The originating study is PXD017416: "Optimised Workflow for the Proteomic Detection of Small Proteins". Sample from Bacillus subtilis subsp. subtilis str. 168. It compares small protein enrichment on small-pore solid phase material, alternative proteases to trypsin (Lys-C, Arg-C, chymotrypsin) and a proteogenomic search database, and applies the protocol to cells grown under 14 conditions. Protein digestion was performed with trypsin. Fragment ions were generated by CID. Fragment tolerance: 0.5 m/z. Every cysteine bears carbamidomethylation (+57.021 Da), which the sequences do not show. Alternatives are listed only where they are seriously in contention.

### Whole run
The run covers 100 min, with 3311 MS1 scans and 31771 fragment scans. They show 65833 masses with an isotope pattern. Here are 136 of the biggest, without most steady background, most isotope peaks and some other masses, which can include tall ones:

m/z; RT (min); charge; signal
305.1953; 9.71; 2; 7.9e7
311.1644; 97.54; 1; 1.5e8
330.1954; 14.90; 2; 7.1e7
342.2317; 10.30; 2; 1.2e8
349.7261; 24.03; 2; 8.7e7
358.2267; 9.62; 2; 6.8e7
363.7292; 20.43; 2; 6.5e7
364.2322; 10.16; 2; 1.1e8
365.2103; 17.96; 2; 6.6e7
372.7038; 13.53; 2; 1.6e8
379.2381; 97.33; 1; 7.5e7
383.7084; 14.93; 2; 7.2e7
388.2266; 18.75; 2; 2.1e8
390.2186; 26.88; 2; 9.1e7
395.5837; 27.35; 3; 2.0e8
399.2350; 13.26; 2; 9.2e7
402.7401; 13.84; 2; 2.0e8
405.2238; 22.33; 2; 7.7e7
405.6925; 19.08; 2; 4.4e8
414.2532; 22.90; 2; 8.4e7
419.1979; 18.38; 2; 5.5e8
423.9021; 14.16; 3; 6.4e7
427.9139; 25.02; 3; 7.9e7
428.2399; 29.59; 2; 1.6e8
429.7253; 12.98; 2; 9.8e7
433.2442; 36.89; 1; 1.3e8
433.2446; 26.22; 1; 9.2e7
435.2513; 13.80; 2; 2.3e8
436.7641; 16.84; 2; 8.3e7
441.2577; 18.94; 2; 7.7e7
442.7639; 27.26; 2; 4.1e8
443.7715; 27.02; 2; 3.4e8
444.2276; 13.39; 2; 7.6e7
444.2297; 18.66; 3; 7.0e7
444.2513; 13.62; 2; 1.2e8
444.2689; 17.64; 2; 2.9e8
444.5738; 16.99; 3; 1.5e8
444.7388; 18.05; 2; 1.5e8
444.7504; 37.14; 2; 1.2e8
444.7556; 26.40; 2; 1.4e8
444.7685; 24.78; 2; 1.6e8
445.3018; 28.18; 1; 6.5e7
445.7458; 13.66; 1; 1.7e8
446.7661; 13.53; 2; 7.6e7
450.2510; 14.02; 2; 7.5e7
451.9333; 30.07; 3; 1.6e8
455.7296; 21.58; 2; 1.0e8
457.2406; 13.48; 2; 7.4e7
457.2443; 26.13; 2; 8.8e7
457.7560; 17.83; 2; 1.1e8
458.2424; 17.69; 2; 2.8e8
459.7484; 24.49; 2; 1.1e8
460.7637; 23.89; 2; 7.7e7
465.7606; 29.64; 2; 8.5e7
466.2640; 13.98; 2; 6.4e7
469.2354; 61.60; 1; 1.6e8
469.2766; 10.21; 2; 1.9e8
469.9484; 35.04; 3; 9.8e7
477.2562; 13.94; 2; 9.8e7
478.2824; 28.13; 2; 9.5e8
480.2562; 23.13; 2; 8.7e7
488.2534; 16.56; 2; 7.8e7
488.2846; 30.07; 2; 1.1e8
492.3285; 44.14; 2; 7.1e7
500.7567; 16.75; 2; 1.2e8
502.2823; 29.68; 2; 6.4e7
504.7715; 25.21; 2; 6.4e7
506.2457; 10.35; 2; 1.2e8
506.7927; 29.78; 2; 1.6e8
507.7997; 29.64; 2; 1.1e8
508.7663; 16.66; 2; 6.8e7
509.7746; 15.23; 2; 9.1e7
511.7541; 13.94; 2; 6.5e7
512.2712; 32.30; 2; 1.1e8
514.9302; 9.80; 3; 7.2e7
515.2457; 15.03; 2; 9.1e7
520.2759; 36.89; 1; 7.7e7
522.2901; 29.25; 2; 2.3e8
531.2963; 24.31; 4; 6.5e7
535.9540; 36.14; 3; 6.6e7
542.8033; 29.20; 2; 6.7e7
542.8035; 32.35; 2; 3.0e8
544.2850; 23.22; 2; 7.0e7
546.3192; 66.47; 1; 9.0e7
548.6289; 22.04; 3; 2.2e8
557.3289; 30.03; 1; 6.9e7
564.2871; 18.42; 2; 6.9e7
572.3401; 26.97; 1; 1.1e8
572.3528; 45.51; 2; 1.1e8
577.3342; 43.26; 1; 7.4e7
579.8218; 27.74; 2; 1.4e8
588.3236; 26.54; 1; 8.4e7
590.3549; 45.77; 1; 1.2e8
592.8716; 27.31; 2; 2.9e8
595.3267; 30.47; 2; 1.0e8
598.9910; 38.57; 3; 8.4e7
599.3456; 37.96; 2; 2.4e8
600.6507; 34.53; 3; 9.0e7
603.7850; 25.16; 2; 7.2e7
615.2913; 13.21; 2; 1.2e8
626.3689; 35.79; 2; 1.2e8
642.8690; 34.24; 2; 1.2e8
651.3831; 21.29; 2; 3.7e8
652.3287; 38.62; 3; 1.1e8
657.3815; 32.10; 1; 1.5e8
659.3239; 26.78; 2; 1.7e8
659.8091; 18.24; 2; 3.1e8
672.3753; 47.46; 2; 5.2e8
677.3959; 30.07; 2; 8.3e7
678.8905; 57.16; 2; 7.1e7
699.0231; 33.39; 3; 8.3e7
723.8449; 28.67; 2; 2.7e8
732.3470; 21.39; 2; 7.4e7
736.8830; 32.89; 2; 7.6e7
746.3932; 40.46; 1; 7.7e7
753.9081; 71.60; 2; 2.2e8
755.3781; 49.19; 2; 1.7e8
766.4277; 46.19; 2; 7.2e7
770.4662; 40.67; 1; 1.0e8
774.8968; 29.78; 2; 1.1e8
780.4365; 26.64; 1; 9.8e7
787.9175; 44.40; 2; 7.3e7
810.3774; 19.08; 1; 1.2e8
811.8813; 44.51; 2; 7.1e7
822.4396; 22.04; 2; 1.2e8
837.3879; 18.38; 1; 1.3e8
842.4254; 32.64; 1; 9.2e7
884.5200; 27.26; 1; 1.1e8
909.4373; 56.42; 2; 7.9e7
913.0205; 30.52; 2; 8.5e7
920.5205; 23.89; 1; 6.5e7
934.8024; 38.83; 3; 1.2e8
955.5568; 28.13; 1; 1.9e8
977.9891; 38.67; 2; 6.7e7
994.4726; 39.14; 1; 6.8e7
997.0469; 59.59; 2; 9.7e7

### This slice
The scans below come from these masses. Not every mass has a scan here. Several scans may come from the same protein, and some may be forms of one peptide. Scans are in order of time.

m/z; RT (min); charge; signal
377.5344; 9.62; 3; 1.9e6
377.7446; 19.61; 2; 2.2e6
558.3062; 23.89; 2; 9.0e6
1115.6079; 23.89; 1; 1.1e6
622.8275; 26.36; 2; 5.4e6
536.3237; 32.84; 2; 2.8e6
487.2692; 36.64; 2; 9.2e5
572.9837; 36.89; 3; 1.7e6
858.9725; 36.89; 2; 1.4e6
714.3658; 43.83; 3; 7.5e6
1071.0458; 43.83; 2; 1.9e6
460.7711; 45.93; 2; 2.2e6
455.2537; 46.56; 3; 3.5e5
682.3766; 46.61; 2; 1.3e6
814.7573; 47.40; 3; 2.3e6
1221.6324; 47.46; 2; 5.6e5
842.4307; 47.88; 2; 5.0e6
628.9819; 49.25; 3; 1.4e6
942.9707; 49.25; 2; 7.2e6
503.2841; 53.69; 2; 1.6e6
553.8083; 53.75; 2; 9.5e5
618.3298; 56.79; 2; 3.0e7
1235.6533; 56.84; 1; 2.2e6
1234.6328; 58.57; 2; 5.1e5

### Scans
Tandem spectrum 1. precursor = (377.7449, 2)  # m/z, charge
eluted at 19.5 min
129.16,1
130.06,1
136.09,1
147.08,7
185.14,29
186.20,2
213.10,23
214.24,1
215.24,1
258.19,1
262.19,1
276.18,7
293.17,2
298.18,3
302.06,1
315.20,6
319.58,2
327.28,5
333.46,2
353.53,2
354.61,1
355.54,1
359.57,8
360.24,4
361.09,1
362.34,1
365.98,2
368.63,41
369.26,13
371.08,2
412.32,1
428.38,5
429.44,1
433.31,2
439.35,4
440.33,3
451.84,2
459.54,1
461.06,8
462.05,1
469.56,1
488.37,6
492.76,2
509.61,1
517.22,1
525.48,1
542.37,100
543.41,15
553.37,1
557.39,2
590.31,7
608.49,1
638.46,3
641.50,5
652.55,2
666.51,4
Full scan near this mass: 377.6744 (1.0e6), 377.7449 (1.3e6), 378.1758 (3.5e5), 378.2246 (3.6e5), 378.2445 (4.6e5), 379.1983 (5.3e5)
Peak labels:
| m/z | ion |
|---|---|
| 147.08 | y1 +K |
| 315.20 | y3 +PA |
| 428.38 | y4 +I |
| 542.37 | y5 +N |
| 641.50 | y6 +V |
| 213.10 | b2 +LV |
| 327.28 | b3 +N |
| 440.33 | b4 +I |
| 298.18 | y3-NH3 |
| 590.31 | b6-H2O |
| 185.14 | a2 |
| 368.63 | precursor-H2O²⁺ |
| 429.44 | y4+i |
| 543.41 | y5+i |
Peptide candidates:
1. LVNIPAK	firm
From: Putative sensory transducer protein YfmS (yfmS, O06477)

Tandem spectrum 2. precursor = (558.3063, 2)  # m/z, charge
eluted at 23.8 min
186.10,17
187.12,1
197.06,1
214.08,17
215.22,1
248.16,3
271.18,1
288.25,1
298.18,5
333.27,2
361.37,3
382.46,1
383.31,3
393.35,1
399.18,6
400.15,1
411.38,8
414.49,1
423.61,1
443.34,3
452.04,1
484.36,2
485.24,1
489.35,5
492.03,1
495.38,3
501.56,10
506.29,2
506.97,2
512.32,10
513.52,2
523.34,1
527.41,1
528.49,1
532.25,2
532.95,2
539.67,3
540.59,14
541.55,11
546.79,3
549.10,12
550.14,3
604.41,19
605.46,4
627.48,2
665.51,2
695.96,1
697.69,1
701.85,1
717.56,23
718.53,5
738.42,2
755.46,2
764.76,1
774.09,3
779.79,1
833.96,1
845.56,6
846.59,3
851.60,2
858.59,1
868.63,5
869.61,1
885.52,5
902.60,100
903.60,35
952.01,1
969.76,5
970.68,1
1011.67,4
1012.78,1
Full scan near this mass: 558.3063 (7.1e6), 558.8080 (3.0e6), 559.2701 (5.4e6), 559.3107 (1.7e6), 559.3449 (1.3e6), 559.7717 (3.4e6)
Peak labels:
| m/z | ion |
|---|---|
| 248.16 | y2 +TK |
| 361.37 | y3 +I |
| 489.35 | y4 +Q |
| 604.41 | y5 +D |
| 717.56 | y6 +I |
| 845.56 | y7 +Q |
| 902.60 | y8 +G |
| 501.56 | y9²⁺ +V |
| 214.08 | b2 +NV |
| 399.18 | b4 +GQ |
| 512.32 | b5 +I |
| 868.63 | b8 +DQI |
| 969.76 | b9 +T |
| 885.52 | y8-NH3 |
| 495.38 | b5-NH3 |
| 186.10 | a2 |
| 549.10 | precursor-H2O²⁺ |
| 400.15 | b4+i |
| 605.46 | y5+i |
| 718.53 | y6+i |
| 846.59 | y7+i |
| 869.61 | b8+i |
| 903.60 | y8+i |
| 970.68 | b9+i |
Peptide candidates:
1. NVGQIDQITK	firm
From: Putative sensory transducer protein YfmS (yfmS, O06477)

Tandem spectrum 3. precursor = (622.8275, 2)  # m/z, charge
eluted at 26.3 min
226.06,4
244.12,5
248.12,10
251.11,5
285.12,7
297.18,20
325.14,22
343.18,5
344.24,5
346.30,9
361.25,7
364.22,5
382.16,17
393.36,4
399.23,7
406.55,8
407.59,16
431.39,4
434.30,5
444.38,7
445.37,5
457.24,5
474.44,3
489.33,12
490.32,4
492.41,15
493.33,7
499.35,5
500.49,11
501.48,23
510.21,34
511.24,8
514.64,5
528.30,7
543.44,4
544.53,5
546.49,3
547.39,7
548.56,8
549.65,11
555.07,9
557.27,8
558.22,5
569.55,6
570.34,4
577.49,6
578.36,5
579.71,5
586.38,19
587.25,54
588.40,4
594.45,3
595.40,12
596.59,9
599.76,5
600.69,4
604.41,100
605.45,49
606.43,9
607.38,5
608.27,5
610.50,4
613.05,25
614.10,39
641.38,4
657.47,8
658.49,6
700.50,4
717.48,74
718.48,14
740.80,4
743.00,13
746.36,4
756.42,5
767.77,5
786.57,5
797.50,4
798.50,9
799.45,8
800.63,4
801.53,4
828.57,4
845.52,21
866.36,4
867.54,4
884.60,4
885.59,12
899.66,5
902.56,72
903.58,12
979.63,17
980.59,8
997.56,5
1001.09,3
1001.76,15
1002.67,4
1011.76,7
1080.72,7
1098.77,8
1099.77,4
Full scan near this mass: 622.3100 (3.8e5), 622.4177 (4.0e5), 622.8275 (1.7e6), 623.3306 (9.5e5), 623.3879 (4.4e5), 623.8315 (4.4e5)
Against scan 2, the neutral mass is about 129.04 Da heavier. The peaks in common include that scan's y2, y3, y4, y5, y6, y7, y8 and y9²⁺. Shifted by that mass: scan 2's b2 to 343.18 (b3 here), b4 to 528.30 (b5 here), b5 to 641.38 (b6 here), b8 to 997.56 (b9 here).
Peak labels:
| m/z | ion |
|---|---|
| 248.12 | y2 +TK |
| 361.25 | y3 +I |
| 489.33 | y4 +Q |
| 604.41 | y5 +D |
| 717.48 | y6 +I |
| 845.52 | y7 +Q |
| 902.56 | y8 +G |
| 1001.76 | y9 +V |
| 501.48 | y9²⁺ |
| 244.12 | b2 +EN |
| 343.18 | b3 +V |
| 528.30 | b5 +GQ |
| 641.38 | b6 +I |
| 756.42 | b7 +D |
| 997.56 | b9 +QI |
| 586.38 | y5-H2O |
| 885.59 | y8-NH3 |
| 226.06 | b2-H2O |
| 325.14 | b3-H2O |
| 382.16 | b4-H2O |
| 510.21 | b5-H2O |
| 979.63 | b9-H2O |
| 614.10 | precursor-H2O²⁺ |
| 490.32 | y4+i |
| 605.45 | y5+i |
| 718.48 | y6+i |
| 903.58 | y8+i |
| 980.59 | b9-H2O+i |
| 1002.67 | y9+i |
Peptide candidates:
1. ENVGQIDQITK	firm
From: Putative sensory transducer protein YfmS (yfmS, O06477)

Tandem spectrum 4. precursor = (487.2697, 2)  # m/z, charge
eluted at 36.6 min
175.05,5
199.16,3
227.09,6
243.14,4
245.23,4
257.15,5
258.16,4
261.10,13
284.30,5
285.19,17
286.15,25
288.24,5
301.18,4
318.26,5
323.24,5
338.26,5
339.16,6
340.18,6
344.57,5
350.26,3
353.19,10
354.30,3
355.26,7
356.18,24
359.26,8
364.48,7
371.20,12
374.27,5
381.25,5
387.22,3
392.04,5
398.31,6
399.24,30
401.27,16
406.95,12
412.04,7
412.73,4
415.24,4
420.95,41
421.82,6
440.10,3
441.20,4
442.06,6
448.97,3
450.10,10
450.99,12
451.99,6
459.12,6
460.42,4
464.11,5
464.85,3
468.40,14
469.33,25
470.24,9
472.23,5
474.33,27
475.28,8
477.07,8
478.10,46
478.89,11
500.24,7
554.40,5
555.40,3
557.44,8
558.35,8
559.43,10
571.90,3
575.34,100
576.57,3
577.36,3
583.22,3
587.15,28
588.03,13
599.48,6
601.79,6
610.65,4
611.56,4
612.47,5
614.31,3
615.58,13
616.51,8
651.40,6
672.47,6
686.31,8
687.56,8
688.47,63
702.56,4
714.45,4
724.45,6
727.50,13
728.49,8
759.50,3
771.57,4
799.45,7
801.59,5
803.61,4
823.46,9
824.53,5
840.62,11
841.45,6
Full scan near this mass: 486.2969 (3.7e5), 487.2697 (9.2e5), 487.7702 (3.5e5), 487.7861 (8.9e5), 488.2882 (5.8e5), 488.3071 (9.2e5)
Peak labels:
| m/z | ion |
|---|---|
| 288.24 | y2 +IR |
| 359.26 | y3 +A |
| 474.33 | y4 +D |
| 575.34 | y5 +T |
| 688.47 | y6 +I |
| 801.59 | y7 +I |
| 401.27 | y7²⁺ |
| 286.15 | b3 +GDI |
| 399.24 | b4 +I |
| 500.24 | b5 +T |
| 686.31 | b7 +DA |
| 799.45 | b8 +I |
| 381.25 | b4-H2O |
| 478.10 | precursor-H2O²⁺ |
| 475.28 | y4+i |
Peptide candidates:
1. GDIITDAIR	firm
From: Putative sensory transducer protein YfmS (yfmS, O06477)

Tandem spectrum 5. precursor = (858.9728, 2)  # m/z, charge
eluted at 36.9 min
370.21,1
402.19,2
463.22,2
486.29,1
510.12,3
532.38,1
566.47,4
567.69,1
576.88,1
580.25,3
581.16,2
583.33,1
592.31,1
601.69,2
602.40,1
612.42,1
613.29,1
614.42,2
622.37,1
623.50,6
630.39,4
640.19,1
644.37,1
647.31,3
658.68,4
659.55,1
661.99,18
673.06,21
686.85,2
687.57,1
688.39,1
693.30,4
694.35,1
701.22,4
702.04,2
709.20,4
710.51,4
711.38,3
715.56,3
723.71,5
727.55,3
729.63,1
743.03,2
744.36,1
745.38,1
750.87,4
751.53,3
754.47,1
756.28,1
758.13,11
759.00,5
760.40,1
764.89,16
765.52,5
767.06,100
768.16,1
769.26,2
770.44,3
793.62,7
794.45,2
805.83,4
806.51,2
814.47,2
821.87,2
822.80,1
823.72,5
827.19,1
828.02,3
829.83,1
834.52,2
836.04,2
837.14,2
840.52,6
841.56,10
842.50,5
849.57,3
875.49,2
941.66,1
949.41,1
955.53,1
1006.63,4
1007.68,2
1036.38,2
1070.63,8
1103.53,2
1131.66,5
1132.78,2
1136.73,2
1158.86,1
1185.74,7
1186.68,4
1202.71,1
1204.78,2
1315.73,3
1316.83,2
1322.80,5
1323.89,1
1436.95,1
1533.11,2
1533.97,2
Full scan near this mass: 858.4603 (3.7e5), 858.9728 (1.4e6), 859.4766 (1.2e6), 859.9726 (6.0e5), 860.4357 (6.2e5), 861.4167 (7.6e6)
Peak labels:
| m/z | ion |
|---|---|
| 402.19 | y5 |
| 614.42 | y7 +VI |
| 770.44 | y8 +R |
| 1070.63 | y11 +ENG |
| 1322.80 | y13 +HD |
| 661.99 | y13²⁺ |
| 767.06 | y15²⁺ +PL |
| 823.72 | y16²⁺ +I |
| 647.31 | b6 |
| 1315.73 | b12 |
| 764.89 | b15²⁺ +GGV |
| 758.13 | y15-H2O²⁺ |
| 1316.83 | b12+i |
| 1323.89 | y13+i |
Peptide candidates:
1. AIPLHDENGRVIGGVGL	firm
From: Putative sensory transducer protein YfmS (yfmS, O06477)

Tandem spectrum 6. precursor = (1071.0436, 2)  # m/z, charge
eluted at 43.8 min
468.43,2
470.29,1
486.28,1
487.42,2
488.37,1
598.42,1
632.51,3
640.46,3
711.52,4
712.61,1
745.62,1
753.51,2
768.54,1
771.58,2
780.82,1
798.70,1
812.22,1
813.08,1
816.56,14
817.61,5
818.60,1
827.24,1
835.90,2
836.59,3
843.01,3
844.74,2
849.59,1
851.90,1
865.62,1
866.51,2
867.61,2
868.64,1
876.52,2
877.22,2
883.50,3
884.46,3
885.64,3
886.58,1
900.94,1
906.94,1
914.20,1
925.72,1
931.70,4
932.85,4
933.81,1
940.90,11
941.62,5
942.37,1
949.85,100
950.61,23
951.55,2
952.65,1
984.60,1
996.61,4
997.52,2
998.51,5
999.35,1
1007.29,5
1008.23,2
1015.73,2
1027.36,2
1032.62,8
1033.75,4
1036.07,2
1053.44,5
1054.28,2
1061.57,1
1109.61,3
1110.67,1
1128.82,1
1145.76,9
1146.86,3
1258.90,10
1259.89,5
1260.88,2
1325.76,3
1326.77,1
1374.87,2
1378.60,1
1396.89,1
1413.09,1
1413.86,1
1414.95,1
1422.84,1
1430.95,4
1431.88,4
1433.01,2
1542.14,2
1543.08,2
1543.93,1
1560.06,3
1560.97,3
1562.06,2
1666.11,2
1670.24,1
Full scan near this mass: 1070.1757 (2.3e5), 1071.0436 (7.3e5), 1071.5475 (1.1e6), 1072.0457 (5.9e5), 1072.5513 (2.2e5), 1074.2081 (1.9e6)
Peak labels:
| m/z | ion |
|---|---|
| 632.51 | y5 |
| 816.56 | y7 +AI |
| 931.70 | y8 +D |
| 1032.62 | y9 +T |
| 1145.76 | y10 +I |
| 1258.90 | y11 +I |
| 1430.95 | y13 +GD |
| 1560.06 | y14 +E |
| 949.85 | y17²⁺ +PLQ |
| 1007.29 | y18²⁺ +D |
| 711.52 | b7 |
| 883.50 | b9 +GD |
| 996.61 | b10 +I |
| 1109.61 | b11 +I |
| 1325.76 | b13 +TD |
| 940.90 | y17-H2O²⁺ |
| 866.51 | b9-NH3 |
| 712.61 | b7+i |
| 817.61 | y7+i |
| 997.52 | b10+i |
| 1033.75 | y9+i |
| 1110.67 | b11+i |
| 1146.86 | y10+i |
| 1259.89 | y11+i |
| 1326.77 | b13+i |
| 1431.88 | y13+i |
| 1560.97 | y14+i |
Peptide candidates:
1. AGDPLQEGDIITDAIRSNQK	firm
From: Putative sensory transducer protein YfmS (yfmS, O06477)

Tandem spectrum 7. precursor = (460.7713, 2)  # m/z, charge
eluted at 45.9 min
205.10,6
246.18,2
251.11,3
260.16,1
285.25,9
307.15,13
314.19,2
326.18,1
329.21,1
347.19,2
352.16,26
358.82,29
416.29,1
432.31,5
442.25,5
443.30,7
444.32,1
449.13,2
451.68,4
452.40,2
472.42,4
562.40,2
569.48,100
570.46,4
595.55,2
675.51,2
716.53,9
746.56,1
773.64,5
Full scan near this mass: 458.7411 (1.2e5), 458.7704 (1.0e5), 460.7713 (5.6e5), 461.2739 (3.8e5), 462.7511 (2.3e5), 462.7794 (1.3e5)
Peak labels:
| m/z | ion |
|---|---|
| 246.18 | y2 +AR |
| 472.42 | y4 +LI |
| 569.48 | y5 +P |
| 285.25 | y5²⁺ |
| 716.53 | y6 +F |
| 358.82 | y6²⁺ |
| 773.64 | y7 +G |
| 205.10 | b2 +FG |
| 352.16 | b3 +F |
| 562.40 | b5 +PL |
| 675.51 | b6 +I |
| 432.31 | b4-NH3 |
| 570.46 | y5+i |
Peptide candidates:
1. FGFPLIAR	firm
From: Putative sensory transducer protein YfmS (yfmS, O06477)

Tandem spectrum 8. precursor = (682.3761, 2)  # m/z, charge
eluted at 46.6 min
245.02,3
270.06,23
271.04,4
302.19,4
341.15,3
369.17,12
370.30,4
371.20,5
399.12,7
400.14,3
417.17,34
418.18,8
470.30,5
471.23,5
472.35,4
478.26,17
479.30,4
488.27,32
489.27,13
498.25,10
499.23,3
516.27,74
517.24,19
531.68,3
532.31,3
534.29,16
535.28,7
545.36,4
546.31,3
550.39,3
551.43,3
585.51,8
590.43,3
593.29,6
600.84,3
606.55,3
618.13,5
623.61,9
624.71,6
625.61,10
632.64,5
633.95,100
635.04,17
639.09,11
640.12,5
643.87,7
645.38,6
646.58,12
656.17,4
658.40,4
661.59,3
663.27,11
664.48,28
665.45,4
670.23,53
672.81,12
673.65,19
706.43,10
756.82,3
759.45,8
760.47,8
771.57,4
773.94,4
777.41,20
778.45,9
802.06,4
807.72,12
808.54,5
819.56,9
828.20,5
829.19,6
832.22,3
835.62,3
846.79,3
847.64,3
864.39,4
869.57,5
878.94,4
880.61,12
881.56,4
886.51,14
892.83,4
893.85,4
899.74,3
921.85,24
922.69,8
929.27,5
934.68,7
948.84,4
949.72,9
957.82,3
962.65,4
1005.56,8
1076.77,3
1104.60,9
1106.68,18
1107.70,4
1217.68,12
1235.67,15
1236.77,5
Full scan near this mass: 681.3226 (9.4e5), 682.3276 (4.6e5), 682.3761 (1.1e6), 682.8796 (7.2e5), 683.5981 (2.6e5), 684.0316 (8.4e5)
Peak labels:
| m/z | ion |
|---|---|
| 478.26 | y4 |
| 593.29 | y5 +D |
| 706.43 | y6 +L |
| 819.56 | y7 +I |
| 1005.56 | y9 +AD |
| 1106.68 | y10 +T |
| 1235.67 | y11 +E |
| 545.36 | b5 |
| 658.40 | b6 +I |
| 771.57 | b7 +L |
| 886.51 | b8 +D |
| 1104.60 | b10 +AF |
| 1217.68 | b11 +I |
| 341.15 | b3-H2O |
| 673.65 | precursor-H2O²⁺ |
| 479.30 | y4+i |
| 1107.70 | y10+i |
| 1236.77 | y11+i |
Peptide candidates:
1. KETADILDAFIK	good
From: Putative sensory transducer protein YfmS (yfmS, O06477)

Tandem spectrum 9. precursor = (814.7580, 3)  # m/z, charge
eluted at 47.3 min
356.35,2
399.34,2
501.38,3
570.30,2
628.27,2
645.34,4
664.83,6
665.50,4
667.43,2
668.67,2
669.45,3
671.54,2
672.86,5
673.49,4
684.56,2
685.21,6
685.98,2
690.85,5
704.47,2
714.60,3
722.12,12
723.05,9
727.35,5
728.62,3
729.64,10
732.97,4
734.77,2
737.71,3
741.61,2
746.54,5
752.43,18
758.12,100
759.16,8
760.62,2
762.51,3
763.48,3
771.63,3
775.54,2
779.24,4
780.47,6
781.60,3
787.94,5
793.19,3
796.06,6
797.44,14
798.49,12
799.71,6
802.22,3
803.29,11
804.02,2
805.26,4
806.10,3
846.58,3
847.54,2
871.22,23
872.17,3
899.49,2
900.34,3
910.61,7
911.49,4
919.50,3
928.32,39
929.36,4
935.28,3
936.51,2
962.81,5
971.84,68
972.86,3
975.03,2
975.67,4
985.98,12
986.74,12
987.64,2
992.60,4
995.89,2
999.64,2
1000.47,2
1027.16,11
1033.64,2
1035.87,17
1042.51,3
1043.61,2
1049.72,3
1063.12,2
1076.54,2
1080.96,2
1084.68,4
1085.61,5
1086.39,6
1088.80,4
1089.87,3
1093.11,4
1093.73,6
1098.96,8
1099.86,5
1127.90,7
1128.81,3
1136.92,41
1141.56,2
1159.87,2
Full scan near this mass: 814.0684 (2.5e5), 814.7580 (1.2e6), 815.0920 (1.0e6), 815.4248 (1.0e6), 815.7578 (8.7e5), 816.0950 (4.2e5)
Peak labels:
| m/z | ion |
|---|---|
| 1088.80 | y11 |
| 1159.87 | y12 +A |
| 758.12 | y16²⁺ |
| 871.22 | y18²⁺ +LL |
| 928.32 | y19²⁺ +N |
| 971.84 | y20²⁺ +S |
| 1035.87 | y21²⁺ +Q |
| 1136.92 | y23²⁺ +SD |
| 985.98 | b10 |
| 1098.96 | b11 +L |
| 1089.87 | y11+i |
| 1099.86 | b11+i |
Peptide candidates:
1. GISDQSNLLGLNAAIEAARAGESGK	firm
From: Putative sensory transducer protein YfmS (yfmS, O06477)

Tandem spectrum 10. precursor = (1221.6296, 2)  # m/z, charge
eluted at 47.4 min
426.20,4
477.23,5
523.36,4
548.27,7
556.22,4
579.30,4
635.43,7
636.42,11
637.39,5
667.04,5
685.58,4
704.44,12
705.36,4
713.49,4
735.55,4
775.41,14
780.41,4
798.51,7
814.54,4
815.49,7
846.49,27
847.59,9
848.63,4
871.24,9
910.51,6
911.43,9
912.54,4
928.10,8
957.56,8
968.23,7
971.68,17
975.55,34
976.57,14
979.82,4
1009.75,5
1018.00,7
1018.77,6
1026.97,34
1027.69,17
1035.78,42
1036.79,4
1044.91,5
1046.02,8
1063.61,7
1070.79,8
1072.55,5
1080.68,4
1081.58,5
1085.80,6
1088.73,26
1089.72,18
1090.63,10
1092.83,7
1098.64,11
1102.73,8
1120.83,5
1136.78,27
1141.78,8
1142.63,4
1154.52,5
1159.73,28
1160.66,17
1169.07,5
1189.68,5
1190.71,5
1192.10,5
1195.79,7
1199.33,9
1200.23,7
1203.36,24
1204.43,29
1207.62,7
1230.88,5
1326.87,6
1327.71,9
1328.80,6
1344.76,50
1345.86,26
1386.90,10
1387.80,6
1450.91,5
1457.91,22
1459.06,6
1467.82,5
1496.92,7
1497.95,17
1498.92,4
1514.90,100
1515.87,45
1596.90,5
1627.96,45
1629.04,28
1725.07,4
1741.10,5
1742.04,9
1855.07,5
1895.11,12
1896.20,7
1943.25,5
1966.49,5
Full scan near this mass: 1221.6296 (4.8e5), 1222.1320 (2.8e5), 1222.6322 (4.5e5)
Same neutral mass as scan 9, at another charge and at about the same time. Shared peaks include that scan's b11, y11, y12, y18²⁺, y19²⁺, y20²⁺, y21²⁺ and y23²⁺.
Peak labels:
| m/z | ion |
|---|---|
| 477.23 | y5 |
| 548.27 | y6 +A |
| 704.44 | y7 +R |
| 775.41 | y8 +A |
| 846.49 | y9 +A |
| 975.55 | y10 +E |
| 1088.73 | y11 +I |
| 1159.73 | y12 +A |
| 1344.76 | y14 +NA |
| 1457.91 | y15 +L |
| 1514.90 | y16 +G |
| 1627.96 | y17 +L |
| 814.54 | y17²⁺ |
| 1741.10 | y18 +L |
| 871.24 | y18²⁺ |
| 1855.07 | y19 +N |
| 928.10 | y19²⁺ |
| 971.68 | y20²⁺ +S |
| 1035.78 | y21²⁺ +Q |
| 1136.78 | y23²⁺ +SD |
| 815.49 | b8 |
| 1098.64 | b11 +LGL |
| 1467.82 | b15 |
| 1596.90 | b16 +E |
| 1895.11 | b19 +AAR |
| 1327.71 | y14-NH3 |
| 1496.92 | y16-H2O |
| 798.51 | b8-NH3 |
| 910.51 | b9-H2O |
| 911.43 | b9-NH3 |
| 1080.68 | b11-H2O |
| 1081.58 | b11-NH3 |
| 1450.91 | b15-NH3 |
| 705.36 | y7+i |
| 847.59 | y9+i |
| 912.54 | b9-NH3+i |
| 976.57 | y10+i |
| 1089.72 | y11+i |
| 1160.66 | y12+i |
| 1328.80 | y14-NH3+i |
| 1345.86 | y14+i |
| 1459.06 | y15+i |
| 1515.87 | y16+i |
| 1629.04 | y17+i |
| 1896.20 | b19+i |
Peptide candidates:
1. GISDQSNLLGLNAAIEAARAGESGK	firm
From: Putative sensory transducer protein YfmS (yfmS, O06477)

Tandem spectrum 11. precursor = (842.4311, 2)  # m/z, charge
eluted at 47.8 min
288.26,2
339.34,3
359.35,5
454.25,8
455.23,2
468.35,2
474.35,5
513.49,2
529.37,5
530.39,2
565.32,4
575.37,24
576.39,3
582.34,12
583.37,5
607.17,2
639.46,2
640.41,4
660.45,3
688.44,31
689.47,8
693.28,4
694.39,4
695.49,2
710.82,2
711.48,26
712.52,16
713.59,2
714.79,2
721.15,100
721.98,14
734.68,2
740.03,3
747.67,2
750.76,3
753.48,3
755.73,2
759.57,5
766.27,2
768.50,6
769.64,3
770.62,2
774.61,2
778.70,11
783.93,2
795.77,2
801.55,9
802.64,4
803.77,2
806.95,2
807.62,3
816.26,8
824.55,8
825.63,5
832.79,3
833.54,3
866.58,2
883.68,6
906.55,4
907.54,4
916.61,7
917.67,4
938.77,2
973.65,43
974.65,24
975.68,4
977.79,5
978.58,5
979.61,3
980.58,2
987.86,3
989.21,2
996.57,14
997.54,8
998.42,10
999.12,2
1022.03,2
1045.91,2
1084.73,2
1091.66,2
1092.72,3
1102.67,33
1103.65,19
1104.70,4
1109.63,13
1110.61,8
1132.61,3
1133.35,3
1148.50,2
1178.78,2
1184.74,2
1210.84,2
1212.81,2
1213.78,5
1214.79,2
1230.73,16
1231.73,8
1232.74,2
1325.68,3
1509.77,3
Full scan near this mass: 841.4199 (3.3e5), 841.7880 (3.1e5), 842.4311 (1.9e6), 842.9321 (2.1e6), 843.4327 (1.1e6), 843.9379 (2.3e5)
Against scan 6, the neutral mass is about 457.22 Da lighter. The peaks in common include that scan's b7, b10, b11 and b13. Moved by the same mass: scan 6's y7 to 359.35 (y3 here), y8 to 474.35 (y4 here), y9 to 575.37 (y5 here), y10 to 688.44 (y6 here), y11 to 801.55 (y7 here).
Peak labels:
| m/z | ion |
|---|---|
| 288.26 | y2 +IR |
| 359.35 | y3 +A |
| 474.35 | y4 +D |
| 575.37 | y5 +T |
| 688.44 | y6 +I |
| 801.55 | y7 +I |
| 916.61 | y8 +D |
| 973.65 | y9 +G |
| 1102.67 | y10 +E |
| 1230.73 | y11 +Q |
| 721.15 | y13²⁺ +PL |
| 778.70 | y14²⁺ +D |
| 806.95 | y15²⁺ +G |
| 454.25 | b5 |
| 582.34 | b6 +Q |
| 711.48 | b7 +E |
| 768.50 | b8 +G |
| 996.57 | b10 +DI |
| 1109.63 | b11 +I |
| 1325.68 | b13 +TD |
| 1509.77 | b15 +AI |
| 1084.73 | y10-H2O |
| 1213.78 | y11-NH3 |
| 565.32 | b6-NH3 |
| 694.39 | b7-NH3 |
| 1091.66 | b11-H2O |
| 455.23 | b5+i |
| 576.39 | y5+i |
| 583.37 | b6+i |
| 689.47 | y6+i |
| 695.49 | b7-NH3+i |
| 712.52 | b7+i |
| 769.64 | b8+i |
| 802.64 | y7+i |
| 917.67 | y8+i |
| 974.65 | y9+i |
| 997.54 | b10+i |
| 1103.65 | y10+i |
| 1110.61 | b11+i |
| 1214.79 | y11-NH3+i |
| 1231.73 | y11+i |
Peptide candidates:
1. AGDPLQEGDIITDAIR	firm
From: Putative sensory transducer protein YfmS (yfmS, O06477)

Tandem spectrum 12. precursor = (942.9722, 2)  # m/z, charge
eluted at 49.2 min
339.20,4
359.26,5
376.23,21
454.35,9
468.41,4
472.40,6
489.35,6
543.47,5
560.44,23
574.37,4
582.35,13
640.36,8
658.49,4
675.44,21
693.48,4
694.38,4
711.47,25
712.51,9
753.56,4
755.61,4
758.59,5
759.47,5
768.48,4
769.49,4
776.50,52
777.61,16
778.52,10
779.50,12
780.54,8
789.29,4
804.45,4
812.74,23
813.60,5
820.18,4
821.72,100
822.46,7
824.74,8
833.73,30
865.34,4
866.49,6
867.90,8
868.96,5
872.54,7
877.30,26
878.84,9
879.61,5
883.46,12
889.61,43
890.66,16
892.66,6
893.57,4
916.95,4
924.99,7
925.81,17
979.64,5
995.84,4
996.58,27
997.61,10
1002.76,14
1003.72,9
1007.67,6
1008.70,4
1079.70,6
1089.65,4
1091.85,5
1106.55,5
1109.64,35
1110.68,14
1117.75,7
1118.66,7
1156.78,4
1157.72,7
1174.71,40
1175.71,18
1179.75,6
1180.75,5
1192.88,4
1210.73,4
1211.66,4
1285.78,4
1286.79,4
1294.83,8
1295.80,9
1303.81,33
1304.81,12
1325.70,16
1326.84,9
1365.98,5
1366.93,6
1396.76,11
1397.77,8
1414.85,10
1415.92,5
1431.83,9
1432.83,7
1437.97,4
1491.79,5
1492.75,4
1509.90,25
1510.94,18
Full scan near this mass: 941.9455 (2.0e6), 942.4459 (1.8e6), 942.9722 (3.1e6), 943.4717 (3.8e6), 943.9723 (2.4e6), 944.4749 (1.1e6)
Relative to scan 11, this peptide measures about 201.08 Da heavier. Shared peaks include that scan's b5, b6, b7, b8, b10, b11, b13 and b15. Moved by the same mass: that scan's y2 to 489.35 (y4 here), y3 to 560.44 (y5 here), y4 to 675.44 (y6 here), y5 to 776.50 (y7 here), y6 to 889.61 (y8 here).
Peak labels:
| m/z | ion |
|---|---|
| 376.23 | y3 +RSN |
| 489.35 | y4 +I |
| 560.44 | y5 +A |
| 675.44 | y6 +D |
| 776.50 | y7 +T |
| 889.61 | y8 +I |
| 1002.76 | y9 +I |
| 1117.75 | y10 +D |
| 1174.71 | y11 +G |
| 1303.81 | y12 +E |
| 1431.83 | y13 +Q |
| 821.72 | y15²⁺ +PL |
| 454.35 | b5 |
| 582.35 | b6 +Q |
| 711.47 | b7 +E |
| 768.48 | b8 +G |
| 883.46 | b9 +D |
| 996.58 | b10 +I |
| 1109.64 | b11 +I |
| 1210.73 | b12 +T |
| 1325.70 | b13 +D |
| 1396.76 | b14 +A |
| 1509.90 | b15 +I |
| 833.73 | b16²⁺ +R |
| 359.26 | y3-NH3 |
| 472.40 | y4-NH3 |
| 543.47 | y5-NH3 |
| 658.49 | y6-NH3 |
| 759.47 | y7-NH3 |
| 872.54 | y8-NH3 |
| 1156.78 | y11-H2O |
| 1157.72 | y11-NH3 |
| 1285.78 | y12-H2O |
| 1414.85 | y13-NH3 |
| 812.74 | y15-H2O²⁺ |
| 693.48 | b7-H2O |
| 694.38 | b7-NH3 |
| 866.49 | b9-NH3 |
| 979.64 | b10-NH3 |
| 1491.79 | b15-H2O |
| 712.51 | b7+i |
| 777.61 | y7+i |
| 890.66 | y8+i |
| 997.61 | b10+i |
| 1003.72 | y9+i |
| 1110.68 | b11+i |
| 1175.71 | y11+i |
| 1211.66 | b12+i |
| 1304.81 | y12+i |
| 1326.84 | b13+i |
| 1397.77 | b14+i |
| 1415.92 | y13-NH3+i |
| 1432.83 | y13+i |
| 1510.94 | b15+i |
Peptide candidates:
1. AGDPLQEGDIITDAIRSN	firm
From: Putative sensory transducer protein YfmS (yfmS, O06477)

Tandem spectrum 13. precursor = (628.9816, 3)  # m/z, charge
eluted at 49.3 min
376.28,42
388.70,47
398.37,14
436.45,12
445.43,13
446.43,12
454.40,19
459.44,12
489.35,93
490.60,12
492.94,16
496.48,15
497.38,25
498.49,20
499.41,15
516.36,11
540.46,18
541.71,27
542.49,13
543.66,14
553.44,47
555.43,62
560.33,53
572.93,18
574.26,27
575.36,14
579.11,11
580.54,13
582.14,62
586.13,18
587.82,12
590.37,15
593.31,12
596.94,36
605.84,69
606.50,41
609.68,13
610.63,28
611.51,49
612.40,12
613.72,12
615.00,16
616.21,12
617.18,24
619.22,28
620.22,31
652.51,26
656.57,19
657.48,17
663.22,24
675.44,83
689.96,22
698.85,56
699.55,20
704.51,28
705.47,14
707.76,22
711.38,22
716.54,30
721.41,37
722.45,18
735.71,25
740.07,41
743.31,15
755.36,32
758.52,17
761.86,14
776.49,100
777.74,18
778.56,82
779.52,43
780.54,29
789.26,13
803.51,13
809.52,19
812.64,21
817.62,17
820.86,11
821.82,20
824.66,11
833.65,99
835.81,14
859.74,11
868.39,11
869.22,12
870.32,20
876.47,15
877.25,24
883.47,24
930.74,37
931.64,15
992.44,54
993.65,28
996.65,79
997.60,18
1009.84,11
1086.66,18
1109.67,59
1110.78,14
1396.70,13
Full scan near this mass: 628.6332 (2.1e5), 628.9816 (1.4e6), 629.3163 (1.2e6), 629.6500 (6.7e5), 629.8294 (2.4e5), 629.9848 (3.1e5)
The same neutral mass as scan 12, at another charge and at about the same time. Shared peaks include scan 12's b11, b14, b16²⁺, y3, y4, y5, y6 and y7.
Peak labels:
| m/z | ion |
|---|---|
| 376.28 | y3 +RSN |
| 489.35 | y4 +I |
| 560.33 | y5 +A |
| 675.44 | y6 +D |
| 776.49 | y7 +T |
| 445.43 | y8²⁺ +I |
| 587.82 | y11²⁺ +GDI |
| 652.51 | y12²⁺ +E |
| 716.54 | y13²⁺ +Q |
| 454.40 | b5 |
| 711.38 | b7 +QE |
| 883.47 | b9 +GD |
| 996.65 | b10 +I |
| 1109.67 | b11 +I |
| 555.43 | b11²⁺ |
| 605.84 | b12²⁺ +T |
| 1396.70 | b14 +DA |
| 698.85 | b14²⁺ |
| 755.36 | b15²⁺ +I |
| 833.65 | b16²⁺ +R |
| 877.25 | b17²⁺ +S |
| 596.94 | b12-H2O²⁺ |
| 824.66 | b16-H2O²⁺ |
| 997.60 | b10+i |
| 1110.78 | b11+i |
Peptide candidates:
1. AGDPLQEGDIITDAIRSN	firm
From: Putative sensory transducer protein YfmS (yfmS, O06477)

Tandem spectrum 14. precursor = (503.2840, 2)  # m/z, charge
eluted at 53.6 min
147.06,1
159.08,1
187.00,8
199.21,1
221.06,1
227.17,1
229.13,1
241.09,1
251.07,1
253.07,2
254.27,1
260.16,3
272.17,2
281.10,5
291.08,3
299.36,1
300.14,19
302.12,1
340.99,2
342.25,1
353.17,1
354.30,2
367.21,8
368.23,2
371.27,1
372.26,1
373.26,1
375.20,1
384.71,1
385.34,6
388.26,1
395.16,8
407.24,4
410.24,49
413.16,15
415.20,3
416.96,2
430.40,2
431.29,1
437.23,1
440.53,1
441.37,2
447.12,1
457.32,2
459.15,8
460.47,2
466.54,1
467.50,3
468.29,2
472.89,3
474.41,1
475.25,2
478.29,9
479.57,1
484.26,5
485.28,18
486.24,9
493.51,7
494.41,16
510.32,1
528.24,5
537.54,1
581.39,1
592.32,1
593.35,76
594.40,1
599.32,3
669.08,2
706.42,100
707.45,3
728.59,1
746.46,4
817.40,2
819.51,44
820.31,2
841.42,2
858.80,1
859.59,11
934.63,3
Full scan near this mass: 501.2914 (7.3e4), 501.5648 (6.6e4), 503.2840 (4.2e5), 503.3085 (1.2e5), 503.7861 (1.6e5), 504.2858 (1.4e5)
Compared with scan 8, this peptide measures about 358.18 Da lighter. Shared peaks include that scan's y4, y5, y6 and y7. Shifted by that mass: scan 8's b5 to 187.00 (b2 here), b6 to 300.14 (b3 here), b7 to 413.16 (b4 here), b8 to 528.24 (b5 here), b10 to 746.46 (b7 here).
Peak labels:
| m/z | ion |
|---|---|
| 260.16 | y2 +IK |
| 407.24 | y3 +F |
| 478.29 | y4 +A |
| 593.35 | y5 +D |
| 706.42 | y6 +L |
| 819.51 | y7 +I |
| 410.24 | y7²⁺ |
| 934.63 | y8 +D |
| 187.00 | b2 +AD |
| 300.14 | b3 +I |
| 413.16 | b4 +L |
| 528.24 | b5 +D |
| 599.32 | b6 +A |
| 746.46 | b7 +F |
| 859.59 | b8 +I |
| 395.16 | b4-H2O |
| 841.42 | b8-H2O |
| 272.17 | a3 |
| 494.41 | precursor-H2O²⁺ |
| 594.40 | y5+i |
| 707.45 | y6+i |
Peptide candidates:
1. ADILDAFIK	firm
From: Putative sensory transducer protein YfmS (yfmS, O06477)

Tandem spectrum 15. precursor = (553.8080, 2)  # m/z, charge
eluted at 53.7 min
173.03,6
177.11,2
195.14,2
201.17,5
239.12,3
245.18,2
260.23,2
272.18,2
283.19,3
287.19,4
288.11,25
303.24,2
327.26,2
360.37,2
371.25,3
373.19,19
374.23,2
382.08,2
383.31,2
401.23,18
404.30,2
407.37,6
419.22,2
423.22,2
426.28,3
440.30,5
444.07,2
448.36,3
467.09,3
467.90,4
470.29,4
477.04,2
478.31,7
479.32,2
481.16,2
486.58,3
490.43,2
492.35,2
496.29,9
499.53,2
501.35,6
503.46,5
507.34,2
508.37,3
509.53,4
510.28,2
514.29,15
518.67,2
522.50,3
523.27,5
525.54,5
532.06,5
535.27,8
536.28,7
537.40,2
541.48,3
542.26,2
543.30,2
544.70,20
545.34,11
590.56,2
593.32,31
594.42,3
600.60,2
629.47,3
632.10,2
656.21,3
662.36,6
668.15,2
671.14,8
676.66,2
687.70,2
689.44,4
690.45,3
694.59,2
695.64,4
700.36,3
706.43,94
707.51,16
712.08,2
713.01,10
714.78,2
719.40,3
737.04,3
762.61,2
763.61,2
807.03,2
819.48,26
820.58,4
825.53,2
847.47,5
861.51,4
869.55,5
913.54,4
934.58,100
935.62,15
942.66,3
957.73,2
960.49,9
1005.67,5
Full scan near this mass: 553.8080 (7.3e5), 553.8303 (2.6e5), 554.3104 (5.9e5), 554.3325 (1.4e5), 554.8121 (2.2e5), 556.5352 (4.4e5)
Against scan 14, this peptide measures about 101.05 Da heavier. Recurring here: scan 14's y2, y3, y4, y5, y6, y7 and y8. Moved by the same mass: scan 14's b2 to 288.11 (b3 here), b3 to 401.23 (b4 here), b4 to 514.29 (b5 here), b6 to 700.36 (b7 here), b7 to 847.47 (b8 here).
Peak labels:
| m/z | ion |
|---|---|
| 260.23 | y2 +IK |
| 407.37 | y3 +F |
| 478.31 | y4 +A |
| 593.32 | y5 +D |
| 706.43 | y6 +L |
| 819.48 | y7 +I |
| 934.58 | y8 +D |
| 173.03 | b2 +TA |
| 288.11 | b3 +D |
| 401.23 | b4 +I |
| 514.29 | b5 +L |
| 700.36 | b7 +DA |
| 847.47 | b8 +F |
| 960.49 | b9 +I |
| 496.29 | b5-H2O |
| 373.19 | a4 |
| 544.70 | precursor-H2O²⁺ |
| 479.32 | y4+i |
| 594.42 | y5+i |
| 707.51 | y6+i |
| 820.58 | y7+i |
| 935.62 | y8+i |
Peptide candidates:
1. TADILDAFIK	firm
From: Putative sensory transducer protein YfmS (yfmS, O06477)

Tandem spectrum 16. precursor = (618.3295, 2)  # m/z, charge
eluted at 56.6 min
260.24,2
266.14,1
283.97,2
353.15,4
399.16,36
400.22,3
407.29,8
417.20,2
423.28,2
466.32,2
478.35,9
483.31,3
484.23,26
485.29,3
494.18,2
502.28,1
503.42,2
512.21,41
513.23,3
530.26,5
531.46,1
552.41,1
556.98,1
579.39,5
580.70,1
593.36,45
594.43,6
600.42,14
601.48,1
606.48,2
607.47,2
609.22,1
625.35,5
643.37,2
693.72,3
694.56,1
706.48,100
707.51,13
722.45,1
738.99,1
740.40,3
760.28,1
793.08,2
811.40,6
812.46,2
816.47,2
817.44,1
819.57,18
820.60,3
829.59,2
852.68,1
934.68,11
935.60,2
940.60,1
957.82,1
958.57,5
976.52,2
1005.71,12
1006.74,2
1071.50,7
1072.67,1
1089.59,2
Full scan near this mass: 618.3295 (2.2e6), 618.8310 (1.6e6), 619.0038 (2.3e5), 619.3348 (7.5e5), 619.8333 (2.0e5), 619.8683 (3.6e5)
Compared with scan 8, this peptide measures about 128.09 Da lighter. Recurring here: scan 8's y4, y5, y6, y7 and y9. Moved by the same mass: scan 8's b6 to 530.26 (b5 here), b7 to 643.37 (b6 here).
Peak labels:
| m/z | ion |
|---|---|
| 407.29 | y3 +FIK |
| 478.35 | y4 +A |
| 593.36 | y5 +D |
| 706.48 | y6 +L |
| 819.57 | y7 +I |
| 934.68 | y8 +D |
| 1005.71 | y9 +A |
| 503.42 | y9²⁺ |
| 530.26 | b5 |
| 643.37 | b6 +L |
| 399.16 | b4-H2O |
| 512.21 | b5-H2O |
| 625.35 | b6-H2O |
| 740.40 | b7-H2O |
| 811.40 | b8-H2O |
| 958.57 | b9-H2O |
| 1071.50 | b10-H2O |
| 513.23 | b5-H2O+i |
| 594.43 | y5+i |
| 707.51 | y6+i |
| 812.46 | b8-H2O+i |
| 820.60 | y7+i |
| 935.60 | y8+i |
| 1006.74 | y9+i |
| 1072.67 | b10-H2O+i |
Peptide candidates:
1. ETADILDAFIK	firm
From: Putative sensory transducer protein YfmS (yfmS, O06477)

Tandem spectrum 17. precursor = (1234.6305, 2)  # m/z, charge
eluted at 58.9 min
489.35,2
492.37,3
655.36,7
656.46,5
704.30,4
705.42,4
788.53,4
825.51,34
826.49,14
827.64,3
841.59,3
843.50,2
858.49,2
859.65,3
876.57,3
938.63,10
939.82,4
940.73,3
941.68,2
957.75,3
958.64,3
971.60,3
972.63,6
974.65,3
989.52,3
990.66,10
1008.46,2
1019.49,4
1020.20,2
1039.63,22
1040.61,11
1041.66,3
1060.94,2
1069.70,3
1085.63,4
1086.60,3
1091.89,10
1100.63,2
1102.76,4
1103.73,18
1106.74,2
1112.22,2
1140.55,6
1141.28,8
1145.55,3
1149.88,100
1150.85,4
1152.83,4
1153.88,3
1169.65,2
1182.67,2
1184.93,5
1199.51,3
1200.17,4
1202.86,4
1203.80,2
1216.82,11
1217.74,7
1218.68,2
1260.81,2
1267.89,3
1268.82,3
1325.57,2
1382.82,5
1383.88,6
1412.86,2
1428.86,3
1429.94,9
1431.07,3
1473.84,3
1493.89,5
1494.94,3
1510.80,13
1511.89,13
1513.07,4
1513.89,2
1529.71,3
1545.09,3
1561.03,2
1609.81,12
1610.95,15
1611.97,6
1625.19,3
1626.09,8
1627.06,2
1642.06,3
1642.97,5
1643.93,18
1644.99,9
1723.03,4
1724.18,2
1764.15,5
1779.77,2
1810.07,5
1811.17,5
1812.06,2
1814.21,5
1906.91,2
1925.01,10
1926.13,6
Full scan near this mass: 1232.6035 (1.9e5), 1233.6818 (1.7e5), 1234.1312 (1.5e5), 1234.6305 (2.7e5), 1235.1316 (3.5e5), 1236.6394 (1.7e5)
Peak labels:
| m/z | ion |
|---|---|
| 492.37 | y4 |
| 655.36 | y5 +Y |
| 825.51 | y7 +GI |
| 938.63 | y8 +I |
| 1039.63 | y9 +T |
| 1152.83 | y10 +I |
| 1382.82 | y12 +DD |
| 1510.80 | y13 +Q |
| 1609.81 | y14 +V |
| 1723.03 | y15 +L |
| 1810.07 | y16 +S |
| 1925.01 | y17 +N[Deamidated] |
| 1149.88 | y20²⁺ +PYL |
| 859.65 | b8 |
| 958.64 | b9 +V |
| 1429.94 | b13 |
| 1643.93 | b15 +TI |
| 1906.91 | y17-H2O |
| 841.59 | b8-H2O |
| 1069.70 | b10-NH3 |
| 1412.86 | b13-NH3 |
| 826.49 | y7+i |
| 939.82 | y8+i |
| 1040.61 | y9+i |
| 1153.88 | y10+i |
| 1383.88 | y12+i |
| 1431.07 | b13+i |
| 1511.89 | y13+i |
| 1644.99 | b15+i |
| 1724.18 | y15+i |
| 1811.17 | y16+i |
| 1926.13 | y17+i |
Peptide candidates:
1. VAPYLN[Deamidated]SLVQDDITIGIYDTEK	fair
2. VAPYLNSLVQ[Deamidated]DDITIGIYDTEK	speculative
From: Putative sensory transducer protein YfmS (yfmS, O06477)

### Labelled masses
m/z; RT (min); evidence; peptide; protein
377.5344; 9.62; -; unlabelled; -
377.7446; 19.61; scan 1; LVNIPAK; yfmS
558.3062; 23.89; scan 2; NVGQIDQITK; yfmS
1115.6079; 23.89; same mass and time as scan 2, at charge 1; NVGQIDQITK; yfmS
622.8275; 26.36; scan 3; ENVGQIDQITK; yfmS
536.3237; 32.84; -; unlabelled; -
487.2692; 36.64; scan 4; GDIITDAIR; yfmS
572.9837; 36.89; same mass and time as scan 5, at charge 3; AIPLHDENGRVIGGVGL; yfmS
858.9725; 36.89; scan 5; AIPLHDENGRVIGGVGL; yfmS
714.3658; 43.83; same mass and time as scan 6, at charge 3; AGDPLQEGDIITDAIRSNQK; yfmS
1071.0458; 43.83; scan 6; AGDPLQEGDIITDAIRSNQK; yfmS
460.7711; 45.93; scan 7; FGFPLIAR; yfmS
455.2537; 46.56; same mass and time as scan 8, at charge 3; KETADILDAFIK; yfmS
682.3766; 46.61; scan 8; KETADILDAFIK; yfmS
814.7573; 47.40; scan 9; GISDQSNLLGLNAAIEAARAGESGK; yfmS
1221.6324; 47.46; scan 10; GISDQSNLLGLNAAIEAARAGESGK; yfmS
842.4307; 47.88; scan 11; AGDPLQEGDIITDAIR; yfmS
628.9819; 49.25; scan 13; AGDPLQEGDIITDAIRSN; yfmS
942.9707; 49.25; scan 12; AGDPLQEGDIITDAIRSN; yfmS
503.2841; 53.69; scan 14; ADILDAFIK; yfmS
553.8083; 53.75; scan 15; TADILDAFIK; yfmS
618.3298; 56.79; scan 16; ETADILDAFIK; yfmS
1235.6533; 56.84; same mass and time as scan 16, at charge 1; ETADILDAFIK; yfmS
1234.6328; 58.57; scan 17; VAPYLN[Deamidated]SLVQDDITIGIYDTEK (site uncertain); yfmS

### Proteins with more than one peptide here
- Scans 1, 2, 3, 4, 5, 6, 7, 8, 9, 10, 11, 12, 13, 14, 15, 16 and 17: 15 peptides of Putative sensory transducer protein YfmS (yfmS, O06477). These scans cover residues 9-42, 44-50, 58-77, 87-111, 179-203 and 221-231 of its 286 residues.